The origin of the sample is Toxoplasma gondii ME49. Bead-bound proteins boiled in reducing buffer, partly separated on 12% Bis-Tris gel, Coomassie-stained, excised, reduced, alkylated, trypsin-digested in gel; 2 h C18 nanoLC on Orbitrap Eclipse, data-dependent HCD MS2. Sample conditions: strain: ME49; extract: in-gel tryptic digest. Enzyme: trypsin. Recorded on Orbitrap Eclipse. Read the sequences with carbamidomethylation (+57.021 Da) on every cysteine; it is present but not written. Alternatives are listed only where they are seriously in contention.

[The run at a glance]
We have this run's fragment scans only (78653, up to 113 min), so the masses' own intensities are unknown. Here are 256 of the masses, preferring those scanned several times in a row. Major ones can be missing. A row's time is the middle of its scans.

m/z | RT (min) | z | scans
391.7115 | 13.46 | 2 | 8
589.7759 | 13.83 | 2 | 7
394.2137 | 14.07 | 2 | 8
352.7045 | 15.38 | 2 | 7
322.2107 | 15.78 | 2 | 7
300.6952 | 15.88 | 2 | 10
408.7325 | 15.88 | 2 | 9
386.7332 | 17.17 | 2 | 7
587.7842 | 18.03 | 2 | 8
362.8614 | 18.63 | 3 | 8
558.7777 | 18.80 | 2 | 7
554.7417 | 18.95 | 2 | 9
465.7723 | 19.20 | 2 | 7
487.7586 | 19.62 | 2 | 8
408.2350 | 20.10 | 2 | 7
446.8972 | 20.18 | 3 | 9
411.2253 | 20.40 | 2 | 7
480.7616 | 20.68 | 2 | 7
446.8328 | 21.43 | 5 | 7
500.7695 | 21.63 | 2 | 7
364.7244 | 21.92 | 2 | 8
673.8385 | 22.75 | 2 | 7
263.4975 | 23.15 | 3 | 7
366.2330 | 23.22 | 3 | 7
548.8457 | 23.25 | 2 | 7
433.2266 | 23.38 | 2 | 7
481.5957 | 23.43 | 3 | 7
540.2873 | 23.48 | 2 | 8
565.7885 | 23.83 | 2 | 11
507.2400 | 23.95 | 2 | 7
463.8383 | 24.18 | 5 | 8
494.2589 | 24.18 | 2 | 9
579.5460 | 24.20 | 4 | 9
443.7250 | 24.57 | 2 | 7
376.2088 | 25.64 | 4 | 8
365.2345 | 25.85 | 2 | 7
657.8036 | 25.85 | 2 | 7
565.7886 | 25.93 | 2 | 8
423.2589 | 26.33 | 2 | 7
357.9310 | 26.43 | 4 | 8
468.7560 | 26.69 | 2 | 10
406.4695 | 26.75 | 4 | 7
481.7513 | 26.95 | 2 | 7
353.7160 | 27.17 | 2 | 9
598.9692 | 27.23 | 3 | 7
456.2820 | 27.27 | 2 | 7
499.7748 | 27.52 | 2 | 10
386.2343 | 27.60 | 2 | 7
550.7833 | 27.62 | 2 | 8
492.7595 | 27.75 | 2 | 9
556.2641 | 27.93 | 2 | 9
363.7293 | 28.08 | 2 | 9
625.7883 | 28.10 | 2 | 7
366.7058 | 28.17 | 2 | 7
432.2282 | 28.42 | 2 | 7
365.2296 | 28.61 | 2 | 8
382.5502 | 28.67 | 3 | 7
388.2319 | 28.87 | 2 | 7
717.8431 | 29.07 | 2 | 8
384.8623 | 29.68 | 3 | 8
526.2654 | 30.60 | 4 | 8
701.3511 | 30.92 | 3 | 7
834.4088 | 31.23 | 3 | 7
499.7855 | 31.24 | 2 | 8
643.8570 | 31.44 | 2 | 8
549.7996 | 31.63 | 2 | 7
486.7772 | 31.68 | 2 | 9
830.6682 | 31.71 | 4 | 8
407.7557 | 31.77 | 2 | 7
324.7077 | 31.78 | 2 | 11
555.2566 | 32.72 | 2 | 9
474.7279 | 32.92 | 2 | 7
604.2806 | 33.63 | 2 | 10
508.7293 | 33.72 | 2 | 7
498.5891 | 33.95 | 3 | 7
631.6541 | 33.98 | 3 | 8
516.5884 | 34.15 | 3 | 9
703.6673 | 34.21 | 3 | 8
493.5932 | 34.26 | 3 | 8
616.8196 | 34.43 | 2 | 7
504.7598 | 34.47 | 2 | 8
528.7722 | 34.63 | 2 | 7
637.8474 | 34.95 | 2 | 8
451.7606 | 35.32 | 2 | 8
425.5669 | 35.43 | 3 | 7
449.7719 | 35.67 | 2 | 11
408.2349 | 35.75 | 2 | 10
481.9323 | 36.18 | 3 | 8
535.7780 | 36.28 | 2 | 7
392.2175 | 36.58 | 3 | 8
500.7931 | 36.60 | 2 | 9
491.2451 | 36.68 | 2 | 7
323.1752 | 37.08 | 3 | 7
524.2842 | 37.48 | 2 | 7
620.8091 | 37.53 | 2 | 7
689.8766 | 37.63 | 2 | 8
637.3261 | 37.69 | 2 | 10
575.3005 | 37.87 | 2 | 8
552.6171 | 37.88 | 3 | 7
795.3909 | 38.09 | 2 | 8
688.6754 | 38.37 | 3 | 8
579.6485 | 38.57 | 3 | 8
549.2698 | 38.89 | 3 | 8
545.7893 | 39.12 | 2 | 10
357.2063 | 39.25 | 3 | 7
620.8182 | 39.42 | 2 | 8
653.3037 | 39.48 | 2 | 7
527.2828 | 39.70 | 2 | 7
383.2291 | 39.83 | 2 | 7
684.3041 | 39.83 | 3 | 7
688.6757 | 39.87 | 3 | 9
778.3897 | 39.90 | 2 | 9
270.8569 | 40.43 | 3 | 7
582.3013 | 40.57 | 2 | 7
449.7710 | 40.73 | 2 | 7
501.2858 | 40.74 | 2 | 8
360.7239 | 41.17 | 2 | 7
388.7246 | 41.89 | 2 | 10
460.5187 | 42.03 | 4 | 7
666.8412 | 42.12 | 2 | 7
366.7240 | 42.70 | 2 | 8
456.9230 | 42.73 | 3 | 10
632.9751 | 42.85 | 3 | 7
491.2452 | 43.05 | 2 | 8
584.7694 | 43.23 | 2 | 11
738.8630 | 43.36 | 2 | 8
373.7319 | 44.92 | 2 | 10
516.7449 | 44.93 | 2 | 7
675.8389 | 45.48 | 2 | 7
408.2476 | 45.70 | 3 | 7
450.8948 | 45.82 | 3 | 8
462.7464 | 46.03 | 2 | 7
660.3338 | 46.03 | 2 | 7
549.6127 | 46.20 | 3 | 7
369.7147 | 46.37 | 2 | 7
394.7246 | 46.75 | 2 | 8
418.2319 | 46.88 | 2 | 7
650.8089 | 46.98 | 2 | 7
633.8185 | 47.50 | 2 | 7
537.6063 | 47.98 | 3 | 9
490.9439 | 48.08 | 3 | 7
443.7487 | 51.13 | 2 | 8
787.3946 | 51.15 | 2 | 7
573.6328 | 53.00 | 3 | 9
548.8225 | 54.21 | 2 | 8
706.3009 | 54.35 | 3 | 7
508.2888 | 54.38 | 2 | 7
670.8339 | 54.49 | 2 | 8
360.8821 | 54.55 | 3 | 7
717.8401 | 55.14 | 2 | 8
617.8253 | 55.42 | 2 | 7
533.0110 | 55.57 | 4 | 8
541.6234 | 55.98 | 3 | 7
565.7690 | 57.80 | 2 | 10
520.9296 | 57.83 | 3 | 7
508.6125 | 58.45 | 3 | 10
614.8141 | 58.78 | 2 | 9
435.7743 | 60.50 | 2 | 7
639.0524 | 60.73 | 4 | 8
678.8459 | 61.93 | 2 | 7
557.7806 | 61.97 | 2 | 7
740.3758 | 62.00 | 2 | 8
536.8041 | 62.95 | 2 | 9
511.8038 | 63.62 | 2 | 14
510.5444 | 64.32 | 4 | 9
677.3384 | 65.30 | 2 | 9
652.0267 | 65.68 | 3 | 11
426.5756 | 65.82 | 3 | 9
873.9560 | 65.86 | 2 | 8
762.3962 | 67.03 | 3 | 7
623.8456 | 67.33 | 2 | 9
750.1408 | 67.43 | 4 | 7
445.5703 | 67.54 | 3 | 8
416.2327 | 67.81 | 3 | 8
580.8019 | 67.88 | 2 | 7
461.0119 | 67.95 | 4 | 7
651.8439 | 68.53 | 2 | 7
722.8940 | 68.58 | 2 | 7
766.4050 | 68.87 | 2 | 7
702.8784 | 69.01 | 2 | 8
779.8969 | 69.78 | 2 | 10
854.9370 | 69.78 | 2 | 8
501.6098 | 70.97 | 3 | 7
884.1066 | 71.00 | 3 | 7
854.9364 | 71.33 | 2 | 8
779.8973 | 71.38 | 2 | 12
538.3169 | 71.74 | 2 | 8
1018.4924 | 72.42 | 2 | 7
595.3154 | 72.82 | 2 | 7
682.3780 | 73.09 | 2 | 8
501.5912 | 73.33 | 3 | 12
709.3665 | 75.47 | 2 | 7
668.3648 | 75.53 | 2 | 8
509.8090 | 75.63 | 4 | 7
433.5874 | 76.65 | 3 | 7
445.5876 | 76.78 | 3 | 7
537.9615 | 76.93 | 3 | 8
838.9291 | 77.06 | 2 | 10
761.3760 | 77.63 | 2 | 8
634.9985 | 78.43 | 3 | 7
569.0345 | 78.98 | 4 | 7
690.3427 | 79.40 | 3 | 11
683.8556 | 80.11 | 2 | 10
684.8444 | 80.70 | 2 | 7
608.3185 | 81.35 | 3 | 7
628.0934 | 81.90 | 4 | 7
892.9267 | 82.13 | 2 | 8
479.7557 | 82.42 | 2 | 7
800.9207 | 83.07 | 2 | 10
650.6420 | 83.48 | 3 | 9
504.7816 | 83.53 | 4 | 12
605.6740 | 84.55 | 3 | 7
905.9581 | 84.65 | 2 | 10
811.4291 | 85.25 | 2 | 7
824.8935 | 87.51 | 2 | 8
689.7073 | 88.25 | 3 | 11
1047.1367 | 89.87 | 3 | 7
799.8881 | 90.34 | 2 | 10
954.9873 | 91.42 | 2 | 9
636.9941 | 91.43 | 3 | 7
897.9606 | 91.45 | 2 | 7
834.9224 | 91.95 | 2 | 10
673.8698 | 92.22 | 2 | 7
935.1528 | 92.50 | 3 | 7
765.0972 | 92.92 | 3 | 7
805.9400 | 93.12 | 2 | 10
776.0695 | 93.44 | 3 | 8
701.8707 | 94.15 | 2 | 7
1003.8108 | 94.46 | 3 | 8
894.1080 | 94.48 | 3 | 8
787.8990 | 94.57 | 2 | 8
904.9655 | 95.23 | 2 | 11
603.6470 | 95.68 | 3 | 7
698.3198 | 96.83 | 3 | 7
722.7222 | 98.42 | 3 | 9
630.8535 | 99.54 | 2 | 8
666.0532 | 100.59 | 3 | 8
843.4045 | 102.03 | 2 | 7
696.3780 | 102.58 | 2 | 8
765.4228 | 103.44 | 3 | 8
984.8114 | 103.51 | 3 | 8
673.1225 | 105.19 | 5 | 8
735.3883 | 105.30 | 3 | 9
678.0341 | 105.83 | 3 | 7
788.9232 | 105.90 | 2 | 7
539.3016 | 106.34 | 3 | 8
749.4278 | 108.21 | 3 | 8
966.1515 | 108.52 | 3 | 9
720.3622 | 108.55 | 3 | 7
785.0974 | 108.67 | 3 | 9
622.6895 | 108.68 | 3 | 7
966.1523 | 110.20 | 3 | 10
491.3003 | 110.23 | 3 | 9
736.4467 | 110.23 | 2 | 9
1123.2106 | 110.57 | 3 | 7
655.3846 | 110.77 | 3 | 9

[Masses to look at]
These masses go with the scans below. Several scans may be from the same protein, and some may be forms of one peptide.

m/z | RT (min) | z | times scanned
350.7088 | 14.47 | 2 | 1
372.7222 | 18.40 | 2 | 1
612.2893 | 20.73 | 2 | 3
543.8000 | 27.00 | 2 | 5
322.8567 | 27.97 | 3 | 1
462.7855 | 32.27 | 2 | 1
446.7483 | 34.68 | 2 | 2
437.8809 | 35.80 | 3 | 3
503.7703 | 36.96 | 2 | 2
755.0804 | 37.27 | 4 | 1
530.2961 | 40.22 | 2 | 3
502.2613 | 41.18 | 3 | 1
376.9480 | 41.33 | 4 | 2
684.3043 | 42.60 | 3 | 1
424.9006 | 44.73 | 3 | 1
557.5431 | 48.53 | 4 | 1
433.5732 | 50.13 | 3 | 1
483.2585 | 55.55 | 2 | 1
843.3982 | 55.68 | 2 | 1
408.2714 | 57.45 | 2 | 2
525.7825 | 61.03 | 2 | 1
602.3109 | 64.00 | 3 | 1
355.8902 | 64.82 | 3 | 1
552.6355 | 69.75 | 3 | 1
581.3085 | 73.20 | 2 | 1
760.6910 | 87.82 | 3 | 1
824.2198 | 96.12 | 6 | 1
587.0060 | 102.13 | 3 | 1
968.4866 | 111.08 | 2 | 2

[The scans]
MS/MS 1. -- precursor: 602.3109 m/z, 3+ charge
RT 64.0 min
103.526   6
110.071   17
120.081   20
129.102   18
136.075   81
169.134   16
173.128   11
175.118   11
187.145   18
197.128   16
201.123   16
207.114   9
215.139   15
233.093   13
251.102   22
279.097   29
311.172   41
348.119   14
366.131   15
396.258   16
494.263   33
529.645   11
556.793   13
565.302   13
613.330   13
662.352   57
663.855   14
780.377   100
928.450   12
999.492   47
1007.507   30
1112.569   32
ID: YDSITLIAEHPAPYSK (prob. 99%)
Peak labels:
- Imm-H, 110.07
- y_1-H2O, 129.10
- Imm-Y, 136.08
- int SI-CO, 173.13
- int IT-CO, 187.15
- int IT-H2O, 197.13
- int SI, 201.12
- int IT, 215.14
- a_2, 251.10
- b_2, 279.10
- b_3-H2O, 348.12
- b_3, 366.13
- y_4, 494.26
- y_10++, 556.79
- y_5, 565.30
- y_11++, 613.33
- y_6, 662.35
- y_12++, 663.86
- y_8, 928.45
- y_9, 999.49
- y_10, 1112.57

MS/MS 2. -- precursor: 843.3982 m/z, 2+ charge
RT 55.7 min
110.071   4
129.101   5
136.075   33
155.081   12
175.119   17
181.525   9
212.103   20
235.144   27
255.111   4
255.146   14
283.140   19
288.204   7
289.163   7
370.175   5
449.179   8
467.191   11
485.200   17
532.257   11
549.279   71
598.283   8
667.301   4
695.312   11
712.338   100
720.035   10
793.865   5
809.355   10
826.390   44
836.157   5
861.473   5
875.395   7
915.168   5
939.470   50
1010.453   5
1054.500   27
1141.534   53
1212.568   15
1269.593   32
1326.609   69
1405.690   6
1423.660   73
ID: VYPGGASDLNYPYNR (prob. 99%)
Peak labels:
- Imm-Y, 136.08
- int PG, 155.08
- y_1, 175.12
- int PGG, 212.10
- a_2, 235.14
- int PGGA, 283.14
- y_2, 289.16
- int PGGAS, 370.18
- int PGGASD, 485.20
- y_4-NH3, 532.26
- y_4, 549.28
- y_10-NH3++, 598.28
- y_5-NH3, 695.31
- y_5, 712.34
- y_14++, 793.87
- y_6-NH3, 809.36
- y_6, 826.39
- y_7, 939.47
- y_8, 1054.50
- y_9, 1141.53
- y_10, 1212.57
- y_11, 1269.59
- y_12, 1326.61
- y_13, 1423.66

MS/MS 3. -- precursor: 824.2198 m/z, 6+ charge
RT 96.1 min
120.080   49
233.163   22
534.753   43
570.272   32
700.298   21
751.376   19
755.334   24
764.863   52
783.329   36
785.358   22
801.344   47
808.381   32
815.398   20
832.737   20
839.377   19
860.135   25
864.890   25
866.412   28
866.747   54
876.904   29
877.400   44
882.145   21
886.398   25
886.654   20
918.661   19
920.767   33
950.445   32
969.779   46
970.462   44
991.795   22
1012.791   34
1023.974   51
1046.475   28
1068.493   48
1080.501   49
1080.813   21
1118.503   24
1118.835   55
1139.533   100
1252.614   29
ID: unassigned

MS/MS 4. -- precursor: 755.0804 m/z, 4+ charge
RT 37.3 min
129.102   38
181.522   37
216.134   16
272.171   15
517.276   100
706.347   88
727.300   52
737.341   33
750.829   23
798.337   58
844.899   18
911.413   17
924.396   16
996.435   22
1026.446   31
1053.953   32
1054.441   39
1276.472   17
ID: NRDPEDALDGSCDVHMEEGSASKPTGSR (prob. 90%)
Peak labels:
- int SK, 216.13
- y_5, 517.28
- b_6, 727.30
- y_14++, 737.34
- prec-NH3++++, 750.83
- b_7, 798.34
- b_8, 911.41
- y_17++, 924.40
- y_19++, 996.44
- b_9, 1026.45
- y_20++, 1053.95

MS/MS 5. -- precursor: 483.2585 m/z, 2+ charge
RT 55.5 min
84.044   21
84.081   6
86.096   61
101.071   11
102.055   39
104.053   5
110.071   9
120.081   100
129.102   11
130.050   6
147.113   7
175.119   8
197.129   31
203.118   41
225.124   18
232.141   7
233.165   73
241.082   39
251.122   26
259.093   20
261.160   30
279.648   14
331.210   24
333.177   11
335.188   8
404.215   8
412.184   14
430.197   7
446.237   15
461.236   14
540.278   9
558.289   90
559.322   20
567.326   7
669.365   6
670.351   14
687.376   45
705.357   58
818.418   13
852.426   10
ID: LFFPGAGEK (prob. 99%)
Peak labels:
- Imm-E-H2O, 84.04
- Imm-K-NH3, 84.08
- Imm-L/I, 86.10
- Imm-E, 102.06
- Imm-F, 120.08
- y_1-H2O, 129.10
- y_1, 147.11
- a_2, 233.17
- b_2, 261.16
- y_6++, 279.65
- y_3, 333.18
- y_4, 404.22
- int PGAGE, 412.18
- y_5, 461.24
- y_6-H2O, 540.28
- y_6, 558.29
- y_7, 705.36
- y_8, 852.43
Apparently also in the isolation window: FMQLDVGR (2+, m/z 483.25): y_1 175.12, y_2 232.14, y_3 331.21, y_4 446.24, y_5 559.32, y_6 687.38, y_7 818.42

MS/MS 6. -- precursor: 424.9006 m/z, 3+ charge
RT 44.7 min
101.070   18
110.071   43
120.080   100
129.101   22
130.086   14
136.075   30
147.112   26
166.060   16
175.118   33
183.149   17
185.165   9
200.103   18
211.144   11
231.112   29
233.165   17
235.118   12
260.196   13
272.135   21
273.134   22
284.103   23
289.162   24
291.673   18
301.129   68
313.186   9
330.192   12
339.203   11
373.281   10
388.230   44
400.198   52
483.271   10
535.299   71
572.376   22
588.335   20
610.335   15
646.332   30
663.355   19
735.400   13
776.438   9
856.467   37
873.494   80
ID: VYHPLQFVNR (prob. 99%)
Peak labels:
- Imm-Q, 101.07
- Imm-H, 110.07
- Imm-F, 120.08
- Imm-Y, 136.08
- y_1, 175.12
- int PL-CO, 183.15
- int PL, 211.14
- int HP, 235.12
- y_2-NH3, 272.14
- int YH-CO, 273.13
- y_2, 289.16
- int YH, 301.13
- int PLQ, 339.20
- y_3, 388.23
- b_3, 400.20
- y_4, 535.30
- b_5, 610.34
- y_5-NH3, 646.33
- y_5, 663.36
- y_6, 776.44
- y_7-NH3, 856.47
- y_7, 873.49

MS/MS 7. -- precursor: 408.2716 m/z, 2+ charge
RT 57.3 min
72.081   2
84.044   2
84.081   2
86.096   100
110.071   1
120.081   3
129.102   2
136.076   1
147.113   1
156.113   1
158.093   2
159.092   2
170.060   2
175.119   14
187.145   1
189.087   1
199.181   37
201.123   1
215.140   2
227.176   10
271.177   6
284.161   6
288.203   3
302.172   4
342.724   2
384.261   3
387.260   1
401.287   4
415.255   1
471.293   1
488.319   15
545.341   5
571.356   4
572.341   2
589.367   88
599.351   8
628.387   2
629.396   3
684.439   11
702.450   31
ID: ILTSLLR (prob. 99%)
Peak labels:
- Imm-L/I, 86.10
- y_1-NH3, 158.09
- y_1, 175.12
- int LT-CO, 187.15
- int TS, 189.09
- a_2, 199.18
- int SL, 201.12
- int LT, 215.14
- b_2, 227.18
- y_2-NH3, 271.18
- int LTS-H2O, 284.16
- y_2, 288.20
- int LTS, 302.17
- y_6-H2O++, 342.72
- y_3-NH3, 384.26
- a_4, 387.26
- y_3, 401.29
- b_4, 415.26
- y_4-NH3, 471.29
- y_4, 488.32
- y_5-H2O, 571.36
- y_5-NH3, 572.34
- y_5, 589.37
- y_6-H2O, 684.44
- y_6, 702.45

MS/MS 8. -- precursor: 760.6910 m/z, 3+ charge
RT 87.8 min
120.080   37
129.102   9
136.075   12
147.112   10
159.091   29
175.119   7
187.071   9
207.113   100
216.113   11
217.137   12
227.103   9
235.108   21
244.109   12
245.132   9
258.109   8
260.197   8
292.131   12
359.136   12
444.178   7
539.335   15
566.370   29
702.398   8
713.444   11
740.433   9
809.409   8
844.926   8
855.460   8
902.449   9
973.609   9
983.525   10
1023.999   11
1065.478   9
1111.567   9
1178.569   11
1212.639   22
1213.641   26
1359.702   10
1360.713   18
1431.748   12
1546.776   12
ID: SFGWDAADAFTQQDTHELLK (prob. 99%)
Peak labels:
- Imm-F, 120.08
- y_1-H2O, 129.10
- y_1, 147.11
- Imm-W, 159.09
- int DA, 187.07
- a_2, 207.11
- int GW-CO, 216.11
- b_2, 235.11
- int GW, 244.11
- int DAA, 258.11
- y_2, 260.20
- b_3, 292.13
- int GWD, 359.14
- y_6, 740.43
- y_7, 855.46
- y_8, 983.53
- y_9, 1111.57
- y_10, 1212.64
- y_10 isotope, 1213.64
- y_11, 1359.70

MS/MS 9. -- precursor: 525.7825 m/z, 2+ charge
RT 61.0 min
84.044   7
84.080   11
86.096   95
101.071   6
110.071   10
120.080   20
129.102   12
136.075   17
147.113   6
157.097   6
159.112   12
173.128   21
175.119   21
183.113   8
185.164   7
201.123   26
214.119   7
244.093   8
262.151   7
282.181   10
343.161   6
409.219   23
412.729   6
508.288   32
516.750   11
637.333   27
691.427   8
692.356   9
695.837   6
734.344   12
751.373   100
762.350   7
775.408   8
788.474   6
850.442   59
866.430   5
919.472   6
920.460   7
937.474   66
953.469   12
ID: LSVNEVFSR (prob. 99%)
Peak labels:
- Imm-E-H2O, 84.04
- Imm-L/I, 86.10
- Imm-F, 120.08
- a_2, 173.13
- y_1, 175.12
- b_2-H2O, 183.11
- b_2, 201.12
- int VN, 214.12
- int NE, 244.09
- y_2, 262.15
- b_3-H2O, 282.18
- int VNE, 343.16
- y_3, 409.22
- y_4, 508.29
- y_5, 637.33
- y_6-NH3, 734.34
- y_6, 751.37
- y_7, 850.44
- y_8-H2O, 919.47
- y_8, 937.47

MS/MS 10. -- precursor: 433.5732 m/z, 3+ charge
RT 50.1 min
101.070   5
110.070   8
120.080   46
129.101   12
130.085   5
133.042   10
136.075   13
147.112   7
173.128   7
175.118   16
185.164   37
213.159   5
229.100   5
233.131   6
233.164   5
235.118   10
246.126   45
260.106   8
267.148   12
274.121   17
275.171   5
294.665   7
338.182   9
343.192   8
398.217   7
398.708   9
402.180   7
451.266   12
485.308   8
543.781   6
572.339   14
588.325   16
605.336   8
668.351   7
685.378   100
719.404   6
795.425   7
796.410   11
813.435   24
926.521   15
ID: LVCLQPHLYR (prob. 99%)
Peak labels:
- Imm-Q, 101.07
- Imm-H, 110.07
- Imm-C(cam), 133.04
- Imm-Y, 136.08
- y_1, 175.12
- a_2, 185.16
- b_2, 213.16
- int PH, 235.12
- int CL-CO, 246.13
- int VC, 260.11
- int CL, 274.12
- y_4++, 294.67
- y_2, 338.18
- y_5++, 343.19
- y_6-NH3++, 398.71
- int CLQ, 402.18
- y_3, 451.27
- y_8++, 543.78
- y_4, 588.33
- y_5-NH3, 668.35
- y_5, 685.38
- y_6-NH3, 796.41
- y_6, 813.44
- y_7, 926.52

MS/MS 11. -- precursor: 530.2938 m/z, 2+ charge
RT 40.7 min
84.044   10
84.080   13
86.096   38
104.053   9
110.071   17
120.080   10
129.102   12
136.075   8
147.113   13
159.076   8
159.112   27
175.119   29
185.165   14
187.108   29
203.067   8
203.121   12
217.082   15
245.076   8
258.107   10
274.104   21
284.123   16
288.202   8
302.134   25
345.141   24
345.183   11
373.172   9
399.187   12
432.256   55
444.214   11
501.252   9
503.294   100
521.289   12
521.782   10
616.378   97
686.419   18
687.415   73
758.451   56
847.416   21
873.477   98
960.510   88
ID: VSDAALAGSLR (prob. 99%)
Peak labels:
- Imm-L/I, 86.10
- a_2, 159.11
- y_1, 175.12
- b_2, 187.11
- int SD, 203.07
- int DAA, 258.11
- int SDA, 274.10
- b_3-H2O, 284.12
- y_2, 288.20
- b_3, 302.13
- int SDAA, 345.14
- b_4, 373.17
- y_4, 432.26
- y_5, 503.29
- prec-H2O++, 521.29
- prec-NH3++, 521.78
- y_6, 616.38
- y_7, 687.42
- y_8, 758.45
- y_9, 873.48
- y_10, 960.51

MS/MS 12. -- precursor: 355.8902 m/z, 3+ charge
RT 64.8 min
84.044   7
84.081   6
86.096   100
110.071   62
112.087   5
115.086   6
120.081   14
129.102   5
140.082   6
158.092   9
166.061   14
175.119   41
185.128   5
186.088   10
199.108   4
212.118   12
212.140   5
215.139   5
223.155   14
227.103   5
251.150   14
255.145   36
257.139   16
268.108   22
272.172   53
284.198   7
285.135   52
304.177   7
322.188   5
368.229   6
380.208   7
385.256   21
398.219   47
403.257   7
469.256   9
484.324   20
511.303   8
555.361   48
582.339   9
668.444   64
ID: IFHLAVLPR (prob. 99%)
Peak labels:
- Imm-L/I, 86.10
- Imm-H, 110.07
- Imm-R-NH3, 112.09
- Imm-F, 120.08
- y_1-NH3, 158.09
- y_1, 175.12
- int LA, 185.13
- int HL-CO, 223.16
- int HL, 251.15
- y_2-NH3, 255.15
- int FH-CO, 257.14
- y_2, 272.17
- int LAV, 284.20
- int FH, 285.14
- int HLA, 322.19
- y_3-NH3, 368.23
- b_3-H2O, 380.21
- y_3, 385.26
- b_3, 398.22
- y_7++, 403.26
- int FHLA, 469.26
- y_4, 484.32
- b_4, 511.30
- y_5, 555.36
- b_5, 582.34
- y_6, 668.44

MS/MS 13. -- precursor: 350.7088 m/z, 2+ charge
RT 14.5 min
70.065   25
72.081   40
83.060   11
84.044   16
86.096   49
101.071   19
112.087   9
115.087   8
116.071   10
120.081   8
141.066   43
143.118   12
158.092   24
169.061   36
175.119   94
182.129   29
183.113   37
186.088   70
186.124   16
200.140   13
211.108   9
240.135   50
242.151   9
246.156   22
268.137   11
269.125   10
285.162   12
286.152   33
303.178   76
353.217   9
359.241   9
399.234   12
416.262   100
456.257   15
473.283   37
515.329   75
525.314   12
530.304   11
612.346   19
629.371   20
ID: AGGVLGAR (prob. 99%)
Peak labels:
- Imm-V, 72.08
- Imm-L/I, 86.10
- a_2, 101.07
- Imm-R-NH3, 112.09
- a_3, 158.09
- y_1, 175.12
- b_3, 186.09
- int LGA, 242.15
- y_2, 246.16
- y_3-NH3, 286.15
- y_3, 303.18
- y_4-NH3, 399.23
- y_4, 416.26
- y_5, 515.33
- y_7-NH3, 612.35
- y_7, 629.37

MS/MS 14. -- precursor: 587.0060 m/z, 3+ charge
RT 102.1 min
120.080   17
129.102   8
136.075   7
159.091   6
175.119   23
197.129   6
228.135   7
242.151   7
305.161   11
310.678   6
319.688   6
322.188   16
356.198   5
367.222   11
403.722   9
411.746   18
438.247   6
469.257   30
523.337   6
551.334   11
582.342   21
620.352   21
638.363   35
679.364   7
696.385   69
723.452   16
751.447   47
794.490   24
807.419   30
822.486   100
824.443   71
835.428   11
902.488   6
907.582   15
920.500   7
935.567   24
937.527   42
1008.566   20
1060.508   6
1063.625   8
ID: RPPSISLALQNLFFR (prob. 99%)
Peak labels:
- Imm-F, 120.08
- y_1, 175.12
- int NL, 228.14
- int LQ, 242.15
- y_2-NH3, 305.16
- b_6-H2O++, 310.68
- b_6++, 319.69
- y_2, 322.19
- b_7-H2O++, 367.22
- b_8++, 411.75
- b_4, 438.25
- y_3, 469.26
- a_5, 523.34
- b_5, 551.33
- y_4, 582.34
- b_6-H2O, 620.35
- b_6, 638.36
- y_5-NH3, 679.36
- y_5, 696.39
- a_7, 723.45
- b_7, 751.45
- a_8, 794.49
- y_6-NH3, 807.42
- b_8, 822.49
- y_6, 824.44
- y_7-NH3, 920.50
- b_9, 935.57
- y_7, 937.53
- y_8, 1008.57
- b_10, 1063.63

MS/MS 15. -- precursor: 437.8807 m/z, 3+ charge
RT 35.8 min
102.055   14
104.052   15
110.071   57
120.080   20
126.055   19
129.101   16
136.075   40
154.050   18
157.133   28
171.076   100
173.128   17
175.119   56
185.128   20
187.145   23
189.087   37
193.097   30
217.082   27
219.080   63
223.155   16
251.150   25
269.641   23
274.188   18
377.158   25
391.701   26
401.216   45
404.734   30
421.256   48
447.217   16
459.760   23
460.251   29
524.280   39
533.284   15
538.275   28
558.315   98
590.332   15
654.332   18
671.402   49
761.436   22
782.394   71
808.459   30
ID: DMEQHLHFVR (prob. 99%)
Peak labels:
- Imm-E, 102.06
- Imm-M, 104.05
- Imm-H, 110.07
- Imm-F, 120.08
- y_1, 175.12
- a_2, 219.08
- int HL-CO, 223.16
- int HL, 251.15
- y_2, 274.19
- y_6++, 404.73
- y_3, 421.26
- y_7-NH3++, 460.25
- y_8-H2O++, 524.28
- y_8++, 533.28
- y_4, 558.32
- y_5, 671.40
- y_6, 808.46

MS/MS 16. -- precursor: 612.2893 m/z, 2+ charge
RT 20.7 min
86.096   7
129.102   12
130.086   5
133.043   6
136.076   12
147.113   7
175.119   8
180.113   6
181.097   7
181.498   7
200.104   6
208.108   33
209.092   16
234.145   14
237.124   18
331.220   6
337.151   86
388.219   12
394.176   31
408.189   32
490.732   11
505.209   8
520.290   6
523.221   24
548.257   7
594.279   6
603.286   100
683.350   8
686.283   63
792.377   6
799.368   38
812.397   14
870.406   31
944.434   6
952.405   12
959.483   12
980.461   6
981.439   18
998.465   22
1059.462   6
ID: QPQALYECSK (prob. 99%)
Peak labels:
- Imm-L/I, 86.10
- y_1-H2O, 129.10
- y_1-NH3, 130.09
- Imm-C(cam), 133.04
- Imm-Y, 136.08
- y_1, 147.11
- int QA, 200.10
- b_2-H2O, 208.11
- b_2-NH3, 209.09
- y_2, 234.15
- b_3-NH3, 337.15
- y_3, 394.18
- b_4-NH3, 408.19
- y_8-H2O++, 490.73
- y_4-H2O, 505.21
- b_5-H2O, 520.29
- y_4, 523.22
- y_9++, 548.26
- prec-H2O++, 603.29
- b_6-H2O, 683.35
- y_5, 686.28
- y_6, 799.37
- b_7-H2O, 812.40
- y_7, 870.41
- y_8-H2O, 980.46
- y_8-NH3, 981.44
- y_8, 998.47
- b_9-H2O, 1059.46

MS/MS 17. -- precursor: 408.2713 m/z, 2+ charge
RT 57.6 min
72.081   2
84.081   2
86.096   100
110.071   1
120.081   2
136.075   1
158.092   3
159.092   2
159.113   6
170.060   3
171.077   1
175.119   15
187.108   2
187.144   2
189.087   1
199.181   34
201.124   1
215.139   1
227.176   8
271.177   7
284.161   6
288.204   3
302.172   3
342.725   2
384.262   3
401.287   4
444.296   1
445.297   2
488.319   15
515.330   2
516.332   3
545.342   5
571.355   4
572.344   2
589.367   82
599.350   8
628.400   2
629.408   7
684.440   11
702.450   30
The same precursor as scan 7 and at about the same time. Recurring here: scan 7's b_2, y_1, y_2, y_3, y_4, y_5 and y_6.
ID: ILTSLLR (prob. 99%)
Peak labels:
- Imm-L/I, 86.10
- y_1-NH3, 158.09
- int TS-H2O, 171.08
- y_1, 175.12
- int LT-CO, 187.14
- int TS, 189.09
- a_2, 199.18
- int SL, 201.12
- int LT, 215.14
- b_2, 227.18
- y_2-NH3, 271.18
- int LTS-H2O, 284.16
- y_2, 288.20
- int LTS, 302.17
- y_6-H2O++, 342.73
- y_3-NH3, 384.26
- y_3, 401.29
- y_4, 488.32
- y_5-H2O, 571.36
- y_5-NH3, 572.34
- y_5, 589.37
- y_6-H2O, 684.44
- y_6, 702.45

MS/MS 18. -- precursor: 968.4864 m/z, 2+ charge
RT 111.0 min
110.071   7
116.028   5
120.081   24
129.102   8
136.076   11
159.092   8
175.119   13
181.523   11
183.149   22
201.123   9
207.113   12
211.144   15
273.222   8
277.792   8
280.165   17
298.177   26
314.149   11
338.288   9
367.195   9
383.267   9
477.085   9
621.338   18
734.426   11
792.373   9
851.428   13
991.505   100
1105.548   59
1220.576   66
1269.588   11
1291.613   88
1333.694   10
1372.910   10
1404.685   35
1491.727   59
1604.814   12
ID: FSPLSLADNPCLGEIFR (prob. 99%)
Peak labels:
- Imm-F, 120.08
- y_1, 175.12
- int PL-CO, 183.15
- int LS, 201.12
- a_2, 207.11
- int PL, 211.14
- int SPL-H2O, 280.17
- int SPL, 298.18
- b_3-H2O, 314.15
- y_5, 621.34
- y_6, 734.43
- y_8, 991.51
- y_9, 1105.55
- y_10, 1220.58
- y_11, 1291.61
- y_12, 1404.69
- y_13, 1491.73
- y_14, 1604.81

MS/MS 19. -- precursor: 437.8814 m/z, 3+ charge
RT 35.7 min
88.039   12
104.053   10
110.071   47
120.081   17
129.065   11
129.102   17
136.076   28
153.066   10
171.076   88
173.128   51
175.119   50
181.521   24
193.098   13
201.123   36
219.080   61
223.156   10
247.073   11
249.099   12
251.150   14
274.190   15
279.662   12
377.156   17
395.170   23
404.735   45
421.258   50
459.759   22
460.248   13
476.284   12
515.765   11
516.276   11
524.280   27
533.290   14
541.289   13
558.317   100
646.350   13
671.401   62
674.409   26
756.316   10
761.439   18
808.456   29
The same precursor as scan 15 and at about the same time. The peaks in common include that scan's y_1, y_2, y_3, y_4, y_5, y_6, y_6++ and y_8++.
ID: DMEQHLHFVR (prob. 99%)
Peak labels:
- a_1, 88.04
- Imm-M, 104.05
- Imm-H, 110.07
- Imm-F, 120.08
- y_1, 175.12
- a_2, 219.08
- int HL-CO, 223.16
- b_2, 247.07
- int HL, 251.15
- y_2, 274.19
- y_4++, 279.66
- int EQH-H2O, 377.16
- int EQH, 395.17
- y_6++, 404.74
- y_3, 421.26
- y_7-NH3++, 460.25
- y_8-H2O++, 524.28
- y_8++, 533.29
- y_4-NH3, 541.29
- y_4, 558.32
- y_5, 671.40
- y_6, 808.46

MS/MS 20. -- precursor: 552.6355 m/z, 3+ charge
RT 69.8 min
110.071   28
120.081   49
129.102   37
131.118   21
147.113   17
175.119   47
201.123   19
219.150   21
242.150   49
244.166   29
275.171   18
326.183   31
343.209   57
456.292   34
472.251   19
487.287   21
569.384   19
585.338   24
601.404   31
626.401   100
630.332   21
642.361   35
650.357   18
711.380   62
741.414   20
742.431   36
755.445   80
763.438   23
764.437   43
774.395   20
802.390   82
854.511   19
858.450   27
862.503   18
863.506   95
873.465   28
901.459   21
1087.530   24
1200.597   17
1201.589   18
ID: RVESLGCVEGLIPAR (prob. 99%)
Peak labels:
- b_2-NH3++, 120.08
- y_1, 175.12
- int SL, 201.12
- y_3-NH3, 326.18
- y_3, 343.21
- y_4, 456.29
- b_4, 472.25
- y_5, 569.38
- b_5, 585.34
- y_6, 626.40
- b_6, 642.36
- y_7, 755.45
- a_7, 774.40
- b_7, 802.39
- y_8, 854.51
- a_8, 873.47
- b_8, 901.46
- b_10, 1087.53
- b_11, 1200.60

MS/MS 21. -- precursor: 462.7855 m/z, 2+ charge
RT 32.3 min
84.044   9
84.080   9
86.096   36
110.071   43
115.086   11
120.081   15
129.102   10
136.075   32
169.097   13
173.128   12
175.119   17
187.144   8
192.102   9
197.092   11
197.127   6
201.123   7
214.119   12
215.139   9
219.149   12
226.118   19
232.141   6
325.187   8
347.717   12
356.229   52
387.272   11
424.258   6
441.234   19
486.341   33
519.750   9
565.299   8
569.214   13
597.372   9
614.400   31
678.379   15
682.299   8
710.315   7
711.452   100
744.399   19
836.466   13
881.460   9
ID: VNPQVVIR (prob. 99%)
Peak labels:
- Imm-Q-NH3, 84.04
- Imm-L/I, 86.10
- y_1, 175.12
- b_2-NH3, 197.09
- b_2, 214.12
- int PQ, 226.12
- int PQV, 325.19
- y_6-NH3++, 347.72
- y_6++, 356.23
- y_3, 387.27
- int PQVV, 424.26
- y_4, 486.34
- y_5-NH3, 597.37
- y_5, 614.40
- y_6, 711.45

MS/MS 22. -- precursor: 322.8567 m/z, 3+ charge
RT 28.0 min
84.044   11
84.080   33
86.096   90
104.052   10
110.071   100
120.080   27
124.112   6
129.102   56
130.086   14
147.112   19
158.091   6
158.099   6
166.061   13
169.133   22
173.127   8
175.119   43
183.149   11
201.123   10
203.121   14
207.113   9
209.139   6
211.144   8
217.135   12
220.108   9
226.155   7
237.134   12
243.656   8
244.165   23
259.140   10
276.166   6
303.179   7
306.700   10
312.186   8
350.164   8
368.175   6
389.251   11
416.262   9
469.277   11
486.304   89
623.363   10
ID: LMVHPLTR (prob. 99%)
Peak labels:
- Imm-L/I, 86.10
- Imm-M, 104.05
- Imm-H, 110.07
- y_1-NH3, 158.09
- y_1, 175.12
- int PL-CO, 183.15
- int VH-CO, 209.14
- int PL, 211.14
- a_2, 217.14
- int VH, 237.13
- y_4++, 243.66
- y_2-NH3, 259.14
- y_2, 276.17
- y_5-H2O++, 303.18
- y_5++, 312.19
- int MVH, 368.18
- y_3, 389.25
- y_4-NH3, 469.28
- y_4, 486.30
- y_5, 623.36

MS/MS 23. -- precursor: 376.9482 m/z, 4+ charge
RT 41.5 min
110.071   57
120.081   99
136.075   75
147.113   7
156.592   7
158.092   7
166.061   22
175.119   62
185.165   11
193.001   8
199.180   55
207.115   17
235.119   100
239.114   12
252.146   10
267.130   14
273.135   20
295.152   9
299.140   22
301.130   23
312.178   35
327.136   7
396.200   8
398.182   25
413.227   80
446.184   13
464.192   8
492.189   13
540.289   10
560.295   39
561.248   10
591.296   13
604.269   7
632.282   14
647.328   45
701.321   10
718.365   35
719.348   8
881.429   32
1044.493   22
ID: IIPHYYASFTHR (prob. 99%)
Peak labels:
- Imm-H, 110.07
- Imm-F, 120.08
- Imm-Y, 136.08
- y_2++, 156.59
- y_1-NH3, 158.09
- y_1, 175.12
- a_2, 199.18
- y_3++, 207.12
- int PH, 235.12
- int TH, 239.11
- int HY-CO, 273.14
- y_2-NH3, 295.15
- int YY-CO, 299.14
- int HY, 301.13
- y_2, 312.18
- int YY, 327.14
- y_3-NH3, 396.20
- int PHY, 398.18
- y_3, 413.23
- int HYY, 464.19
- y_4, 560.30
- int PHYY, 561.25
- int PHYYA, 632.28
- y_5, 647.33
- y_6, 718.37
- y_7, 881.43
- y_8, 1044.49

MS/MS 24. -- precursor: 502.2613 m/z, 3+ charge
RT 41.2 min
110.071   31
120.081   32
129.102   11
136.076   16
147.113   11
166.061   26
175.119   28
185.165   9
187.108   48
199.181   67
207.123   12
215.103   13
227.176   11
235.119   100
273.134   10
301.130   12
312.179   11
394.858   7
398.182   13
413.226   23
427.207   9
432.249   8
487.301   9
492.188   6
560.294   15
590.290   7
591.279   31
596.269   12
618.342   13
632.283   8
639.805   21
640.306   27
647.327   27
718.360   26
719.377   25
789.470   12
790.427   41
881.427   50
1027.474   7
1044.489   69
The same neutral mass as scan 23, at another charge and at about the same time. Recurring here: scan 23's y_1, y_2, y_3, y_4, y_5, y_6, y_7 and y_8.
ID: IIPHYYASFTHR (prob. 99%)
Peak labels:
- Imm-H, 110.07
- Imm-F, 120.08
- Imm-Y, 136.08
- y_1, 175.12
- a_2, 199.18
- int PH-CO, 207.12
- b_2, 227.18
- int PH, 235.12
- int HY-CO, 273.13
- int HY, 301.13
- y_2, 312.18
- int PHY, 398.18
- y_3, 413.23
- y_4, 560.29
- y_9++, 591.28
- int PHYYA, 632.28
- y_10++, 639.81
- y_10++ isotope, 640.31
- y_5, 647.33
- y_6, 718.36
- y_7, 881.43
- y_8-NH3, 1027.47
- y_8, 1044.49

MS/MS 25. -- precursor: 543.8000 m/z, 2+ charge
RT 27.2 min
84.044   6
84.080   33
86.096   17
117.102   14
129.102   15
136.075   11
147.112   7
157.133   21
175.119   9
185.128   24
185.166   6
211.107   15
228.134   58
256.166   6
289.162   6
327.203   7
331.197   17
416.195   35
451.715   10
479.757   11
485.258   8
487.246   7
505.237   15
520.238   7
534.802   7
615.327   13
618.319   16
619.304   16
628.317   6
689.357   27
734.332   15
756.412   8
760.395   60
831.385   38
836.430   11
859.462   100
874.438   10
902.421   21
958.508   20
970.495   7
ID: VQVAAISENR (prob. 99%)
Peak labels:
- Imm-E-H2O, 84.04
- Imm-L/I, 86.10
- y_1, 175.12
- b_2-NH3, 211.11
- b_2, 228.13
- y_2, 289.16
- b_3, 327.20
- y_9-H2O++, 485.26
- y_4, 505.24
- y_5, 618.32
- y_6, 689.36
- y_7, 760.40
- y_8, 859.46
- y_9-NH3, 970.50
Apparently also in the isolation window: AIAPDVEESR (2+, m/z 543.78): b_2 185.13, b_3 256.17, y_4 520.24, y_5 619.30, y_6 734.33, y_7 831.39, y_8 902.42

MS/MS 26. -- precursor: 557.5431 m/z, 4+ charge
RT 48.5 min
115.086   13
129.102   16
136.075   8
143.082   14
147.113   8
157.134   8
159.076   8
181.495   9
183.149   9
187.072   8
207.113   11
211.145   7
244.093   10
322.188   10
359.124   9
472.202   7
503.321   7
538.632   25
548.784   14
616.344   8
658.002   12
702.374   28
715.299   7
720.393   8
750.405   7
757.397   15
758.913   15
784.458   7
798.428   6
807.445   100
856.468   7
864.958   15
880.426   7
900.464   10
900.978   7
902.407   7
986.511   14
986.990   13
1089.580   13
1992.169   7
ID: AALGDADPLGEKAEEKETLAAK (prob. 90%)
Peak labels:
- a_2, 115.09
- y_1-H2O, 129.10
- b_2, 143.08
- y_1, 147.11
- int DA-CO, 159.08
- int PL-CO, 183.15
- int DA, 187.07
- int PL, 211.15
- int GDA, 244.09
- y_5, 503.32
- y_15+++, 538.63
- y_19+++, 658.00
- y_13++, 702.37
- y_14-NH3++, 750.41
- y_14++, 758.91
- y_15-H2O++, 798.43
- y_15++, 807.45
- y_16++, 864.96
- y_17++, 900.46
- y_19++, 986.51
- y_10, 1089.58

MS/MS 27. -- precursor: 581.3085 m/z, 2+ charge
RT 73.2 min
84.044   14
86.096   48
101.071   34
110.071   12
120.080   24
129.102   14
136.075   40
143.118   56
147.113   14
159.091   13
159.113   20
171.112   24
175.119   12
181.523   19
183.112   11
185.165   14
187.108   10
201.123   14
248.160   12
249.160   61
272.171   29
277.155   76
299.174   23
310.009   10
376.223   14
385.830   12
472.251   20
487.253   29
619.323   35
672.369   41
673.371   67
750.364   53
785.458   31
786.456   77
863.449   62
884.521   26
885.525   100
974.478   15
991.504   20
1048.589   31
ID: GLQLMNAWTK (prob. 99%)
Peak labels:
- Imm-Q-NH3, 84.04
- Imm-L/I, 86.10
- Imm-Q, 101.07
- y_1-H2O, 129.10
- a_2, 143.12
- y_1, 147.11
- Imm-W, 159.09
- b_2, 171.11
- y_2, 248.16
- b_3, 299.17
- y_8-H2O++, 487.25
- y_5, 619.32
- y_6, 750.36
- y_7, 863.45
- y_8-NH3, 974.48
- y_8, 991.50

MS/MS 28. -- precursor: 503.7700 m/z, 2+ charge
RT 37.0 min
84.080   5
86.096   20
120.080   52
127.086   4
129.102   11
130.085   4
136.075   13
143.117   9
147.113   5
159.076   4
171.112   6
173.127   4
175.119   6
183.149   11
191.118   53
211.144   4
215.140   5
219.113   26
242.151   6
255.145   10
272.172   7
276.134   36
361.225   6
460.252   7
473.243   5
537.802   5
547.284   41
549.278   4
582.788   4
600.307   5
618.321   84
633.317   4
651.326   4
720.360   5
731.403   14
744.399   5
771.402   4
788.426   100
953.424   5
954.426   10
ID: AFGLASSTPR (prob. 99%)
Peak labels:
- Imm-L/I, 86.10
- Imm-F, 120.08
- int GL-CO, 143.12
- int AS, 159.08
- int GL, 171.11
- y_1, 175.12
- a_2, 191.12
- b_2, 219.11
- int GLA, 242.15
- y_2-NH3, 255.15
- y_2, 272.17
- b_3, 276.13
- b_5, 460.25
- b_6, 547.28
- y_6-H2O, 600.31
- y_6, 618.32
- y_7, 731.40
- y_8-NH3, 771.40
- y_8, 788.43

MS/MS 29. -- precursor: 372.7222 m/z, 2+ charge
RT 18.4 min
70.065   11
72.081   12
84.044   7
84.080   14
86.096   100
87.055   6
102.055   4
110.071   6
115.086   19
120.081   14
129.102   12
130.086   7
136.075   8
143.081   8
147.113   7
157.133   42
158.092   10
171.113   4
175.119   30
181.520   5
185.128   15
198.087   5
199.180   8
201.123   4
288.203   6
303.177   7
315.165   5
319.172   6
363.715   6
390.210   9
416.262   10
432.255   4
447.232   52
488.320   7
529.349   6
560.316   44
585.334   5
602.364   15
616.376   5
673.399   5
ID: ALLGAGSR (prob. 99%)
Peak labels:
- Imm-L/I, 86.10
- a_2, 157.13
- y_1-NH3, 158.09
- int LG, 171.11
- y_1, 175.12
- b_2, 185.13
- y_3, 319.17
- prec-H2O++, 363.72
- y_4, 390.21
- y_5, 447.23
- y_6, 560.32
- y_7, 673.40

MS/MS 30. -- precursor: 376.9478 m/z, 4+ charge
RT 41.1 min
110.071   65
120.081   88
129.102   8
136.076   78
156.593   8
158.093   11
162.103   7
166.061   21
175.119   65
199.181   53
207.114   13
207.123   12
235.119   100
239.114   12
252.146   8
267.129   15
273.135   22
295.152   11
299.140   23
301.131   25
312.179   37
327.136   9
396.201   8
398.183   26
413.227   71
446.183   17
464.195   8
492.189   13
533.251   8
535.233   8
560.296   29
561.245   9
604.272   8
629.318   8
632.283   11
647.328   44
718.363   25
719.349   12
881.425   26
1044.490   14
Same neutral mass as scan 24, in a different charge state and at about the same time. The peaks in common include scan 24's y_1, y_2, y_3, y_4, y_5, y_6, y_7 and y_8.
ID: IIPHYYASFTHR (prob. 99%)
Peak labels:
- Imm-H, 110.07
- Imm-F, 120.08
- Imm-Y, 136.08
- y_2++, 156.59
- y_1-NH3, 158.09
- y_1, 175.12
- a_2, 199.18
- y_3++, 207.11
- int PH-CO, 207.12
- int PH, 235.12
- int TH, 239.11
- int HY-CO, 273.14
- y_2-NH3, 295.15
- int YY-CO, 299.14
- int HY, 301.13
- y_2, 312.18
- int YY, 327.14
- y_3-NH3, 396.20
- int PHY, 398.18
- y_3, 413.23
- int HYY, 464.20
- int HYYA, 535.23
- y_4, 560.30
- int PHYY, 561.25
- y_5-H2O, 629.32
- int PHYYA, 632.28
- y_5, 647.33
- y_6, 718.36
- y_7, 881.43
- y_8, 1044.49

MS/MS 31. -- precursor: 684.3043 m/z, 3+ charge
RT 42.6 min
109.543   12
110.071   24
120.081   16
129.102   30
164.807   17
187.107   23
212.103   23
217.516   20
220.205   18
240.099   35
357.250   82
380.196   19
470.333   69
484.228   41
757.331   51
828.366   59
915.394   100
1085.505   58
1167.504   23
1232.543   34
ID: EQTTTEEFGLSASADGHDR (prob. 90%)
Peak labels:
- Imm-H, 110.07
- Imm-F, 120.08
- b_2-H2O, 240.10
- y_4, 484.23
- y_7, 757.33
- y_8, 828.37
- y_9, 915.39
- y_11, 1085.51

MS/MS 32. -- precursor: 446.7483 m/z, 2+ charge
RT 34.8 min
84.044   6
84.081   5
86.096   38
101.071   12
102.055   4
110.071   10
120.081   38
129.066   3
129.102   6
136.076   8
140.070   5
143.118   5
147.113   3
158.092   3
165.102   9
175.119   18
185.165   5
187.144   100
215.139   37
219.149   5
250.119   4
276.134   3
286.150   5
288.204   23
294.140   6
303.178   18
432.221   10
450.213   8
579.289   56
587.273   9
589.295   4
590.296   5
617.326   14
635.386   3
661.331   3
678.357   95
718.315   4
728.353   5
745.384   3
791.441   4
ID: TIVEM(ox)KR (prob. 50%); alternatively TIVVM(ox)SAR (prob. 45%)
Another sequence also explains some of the peaks.
Peak labels for the first candidate:
- Imm-E-H2O, 84.04
- Imm-K-NH3, 84.08
- Imm-L/I, 86.10
- Imm-E, 102.06
- y_1-NH3, 158.09
- y_1, 175.12
- a_2, 187.14
- b_2, 215.14
- y_4, 579.29
- y_5-NH3, 661.33
- y_5, 678.36
- y_6, 791.44

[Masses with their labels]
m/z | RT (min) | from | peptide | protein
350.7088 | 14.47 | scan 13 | AGGVLGAR | Ubiquitin carboxyl-terminal hydrolase family 2 protein (S8F383)
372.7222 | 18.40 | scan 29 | ALLGAGSR | Ubiquitin carboxyl-terminal hydrolase family 2 protein (S8F383)
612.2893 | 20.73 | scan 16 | QPQALYECSK | CRAL-TRIO domain-containing protein (A0A125YPS2)
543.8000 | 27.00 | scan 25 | VQVAAISENR | CRAL-TRIO domain-containing protein (A0A125YPS2)
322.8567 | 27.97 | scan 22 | LMVHPLTR | Ubiquitin carboxyl-terminal hydrolase family 2 protein (S8F383)
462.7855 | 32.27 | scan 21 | VNPQVVIR | Ubiquitin carboxyl-terminal hydrolase family 2 protein (S8F383)
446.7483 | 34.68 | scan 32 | TIVEM(ox)KR (uncertain) | CRAL-TRIO domain-containing protein (A0A125YPS2), if the peptide is right
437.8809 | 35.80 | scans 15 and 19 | DMEQHLHFVR | CRAL-TRIO domain-containing protein (A0A125YPS2)
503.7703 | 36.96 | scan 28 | AFGLASSTPR | Ubiquitin carboxyl-terminal hydrolase family 2 protein (S8F383)
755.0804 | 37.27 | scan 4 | NRDPEDALDGSCDVHMEEGSASKPTGSR | Ubiquitin carboxyl-terminal hydrolase family 2 protein (S8F383)
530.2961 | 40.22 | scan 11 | VSDAALAGSLR | Ubiquitin carboxyl-terminal hydrolase family 2 protein (S8F383)
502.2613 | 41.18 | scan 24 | IIPHYYASFTHR | CRAL-TRIO domain-containing protein (A0A125YPS2)
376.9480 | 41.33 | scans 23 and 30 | IIPHYYASFTHR | CRAL-TRIO domain-containing protein (A0A125YPS2)
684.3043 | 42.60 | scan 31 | EQTTTEEFGLSASADGHDR | Ubiquitin carboxyl-terminal hydrolase family 2 protein (S8F383)
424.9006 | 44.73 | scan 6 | VYHPLQFVNR | Ubiquitin carboxyl-terminal hydrolase family 2 protein (S8F383)
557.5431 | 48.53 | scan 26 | AALGDADPLGEKAEEKETLAAK | Ubiquitin carboxyl-terminal hydrolase family 2 protein (S8F383)
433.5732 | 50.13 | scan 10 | LVCLQPHLYR | Ubiquitin carboxyl-terminal hydrolase family 2 protein (S8F383)
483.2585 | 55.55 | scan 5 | LFFPGAGEK | Ubiquitin carboxyl-terminal hydrolase family 2 protein (S8F383)
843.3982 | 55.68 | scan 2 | VYPGGASDLNYPYNR | Ubiquitin carboxyl-terminal hydrolase family 2 protein (S8F383)
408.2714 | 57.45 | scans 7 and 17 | ILTSLLR | CRAL-TRIO domain-containing protein (A0A125YPS2)
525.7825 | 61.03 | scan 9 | LSVNEVFSR | Ubiquitin carboxyl-terminal hydrolase family 2 protein (S8F383)
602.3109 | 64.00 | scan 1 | YDSITLIAEHPAPYSK | Ubiquitin carboxyl-terminal hydrolase family 2 protein (S8F383)
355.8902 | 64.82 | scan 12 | IFHLAVLPR | Ubiquitin carboxyl-terminal hydrolase family 2 protein (S8F383)
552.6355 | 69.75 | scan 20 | RVESLGCVEGLIPAR | Ubiquitin carboxyl-terminal hydrolase family 2 protein (S8F383)
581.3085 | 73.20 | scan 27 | GLQLMNAWTK | CRAL-TRIO domain-containing protein (A0A125YPS2)
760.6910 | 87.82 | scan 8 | SFGWDAADAFTQQDTHELLK | Ubiquitin carboxyl-terminal hydrolase family 2 protein (S8F383)
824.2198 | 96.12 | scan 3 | not assigned | -
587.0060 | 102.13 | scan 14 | RPPSISLALQNLFFR | Ubiquitin carboxyl-terminal hydrolase family 2 protein (S8F383)
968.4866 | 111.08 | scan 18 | FSPLSLADNPCLGEIFR | Ubiquitin carboxyl-terminal hydrolase family 2 protein (S8F383)

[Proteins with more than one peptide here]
- Scans 1, 2, 4, 5, 6, 8, 9, 10, 11, 12, 13, 14, 18, 20, 21, 22, 26, 28, 29 and 31: 20 peptides of Ubiquitin carboxyl-terminal hydrolase family 2 protein (TGME49_289330, S8F383). These scans cover residues 242-251, 308-315, 608-635, 694-708, 724-743, 983-990, 1016-1025, 1104-1120, 1130-1152, 1262-1271, 1314-1322, 1447-1465, 1545-1566, 1928-1936, 1941-1948, 1972-1980, 2044-2058, 2123-2133 and 2272-2287 of its 2297 residues.
- Scans 7, 15, 16, 17, 19, 23, 24, 25, 27 and 30: 6 peptides of CRAL-TRIO domain-containing protein (TGME49_215160, A0A125YPS2). These scans cover residues 67-78, 105-114, 138-147, 151-157, 171-180 and 252-261 of its 269 residues. Scan 32 may belong here too.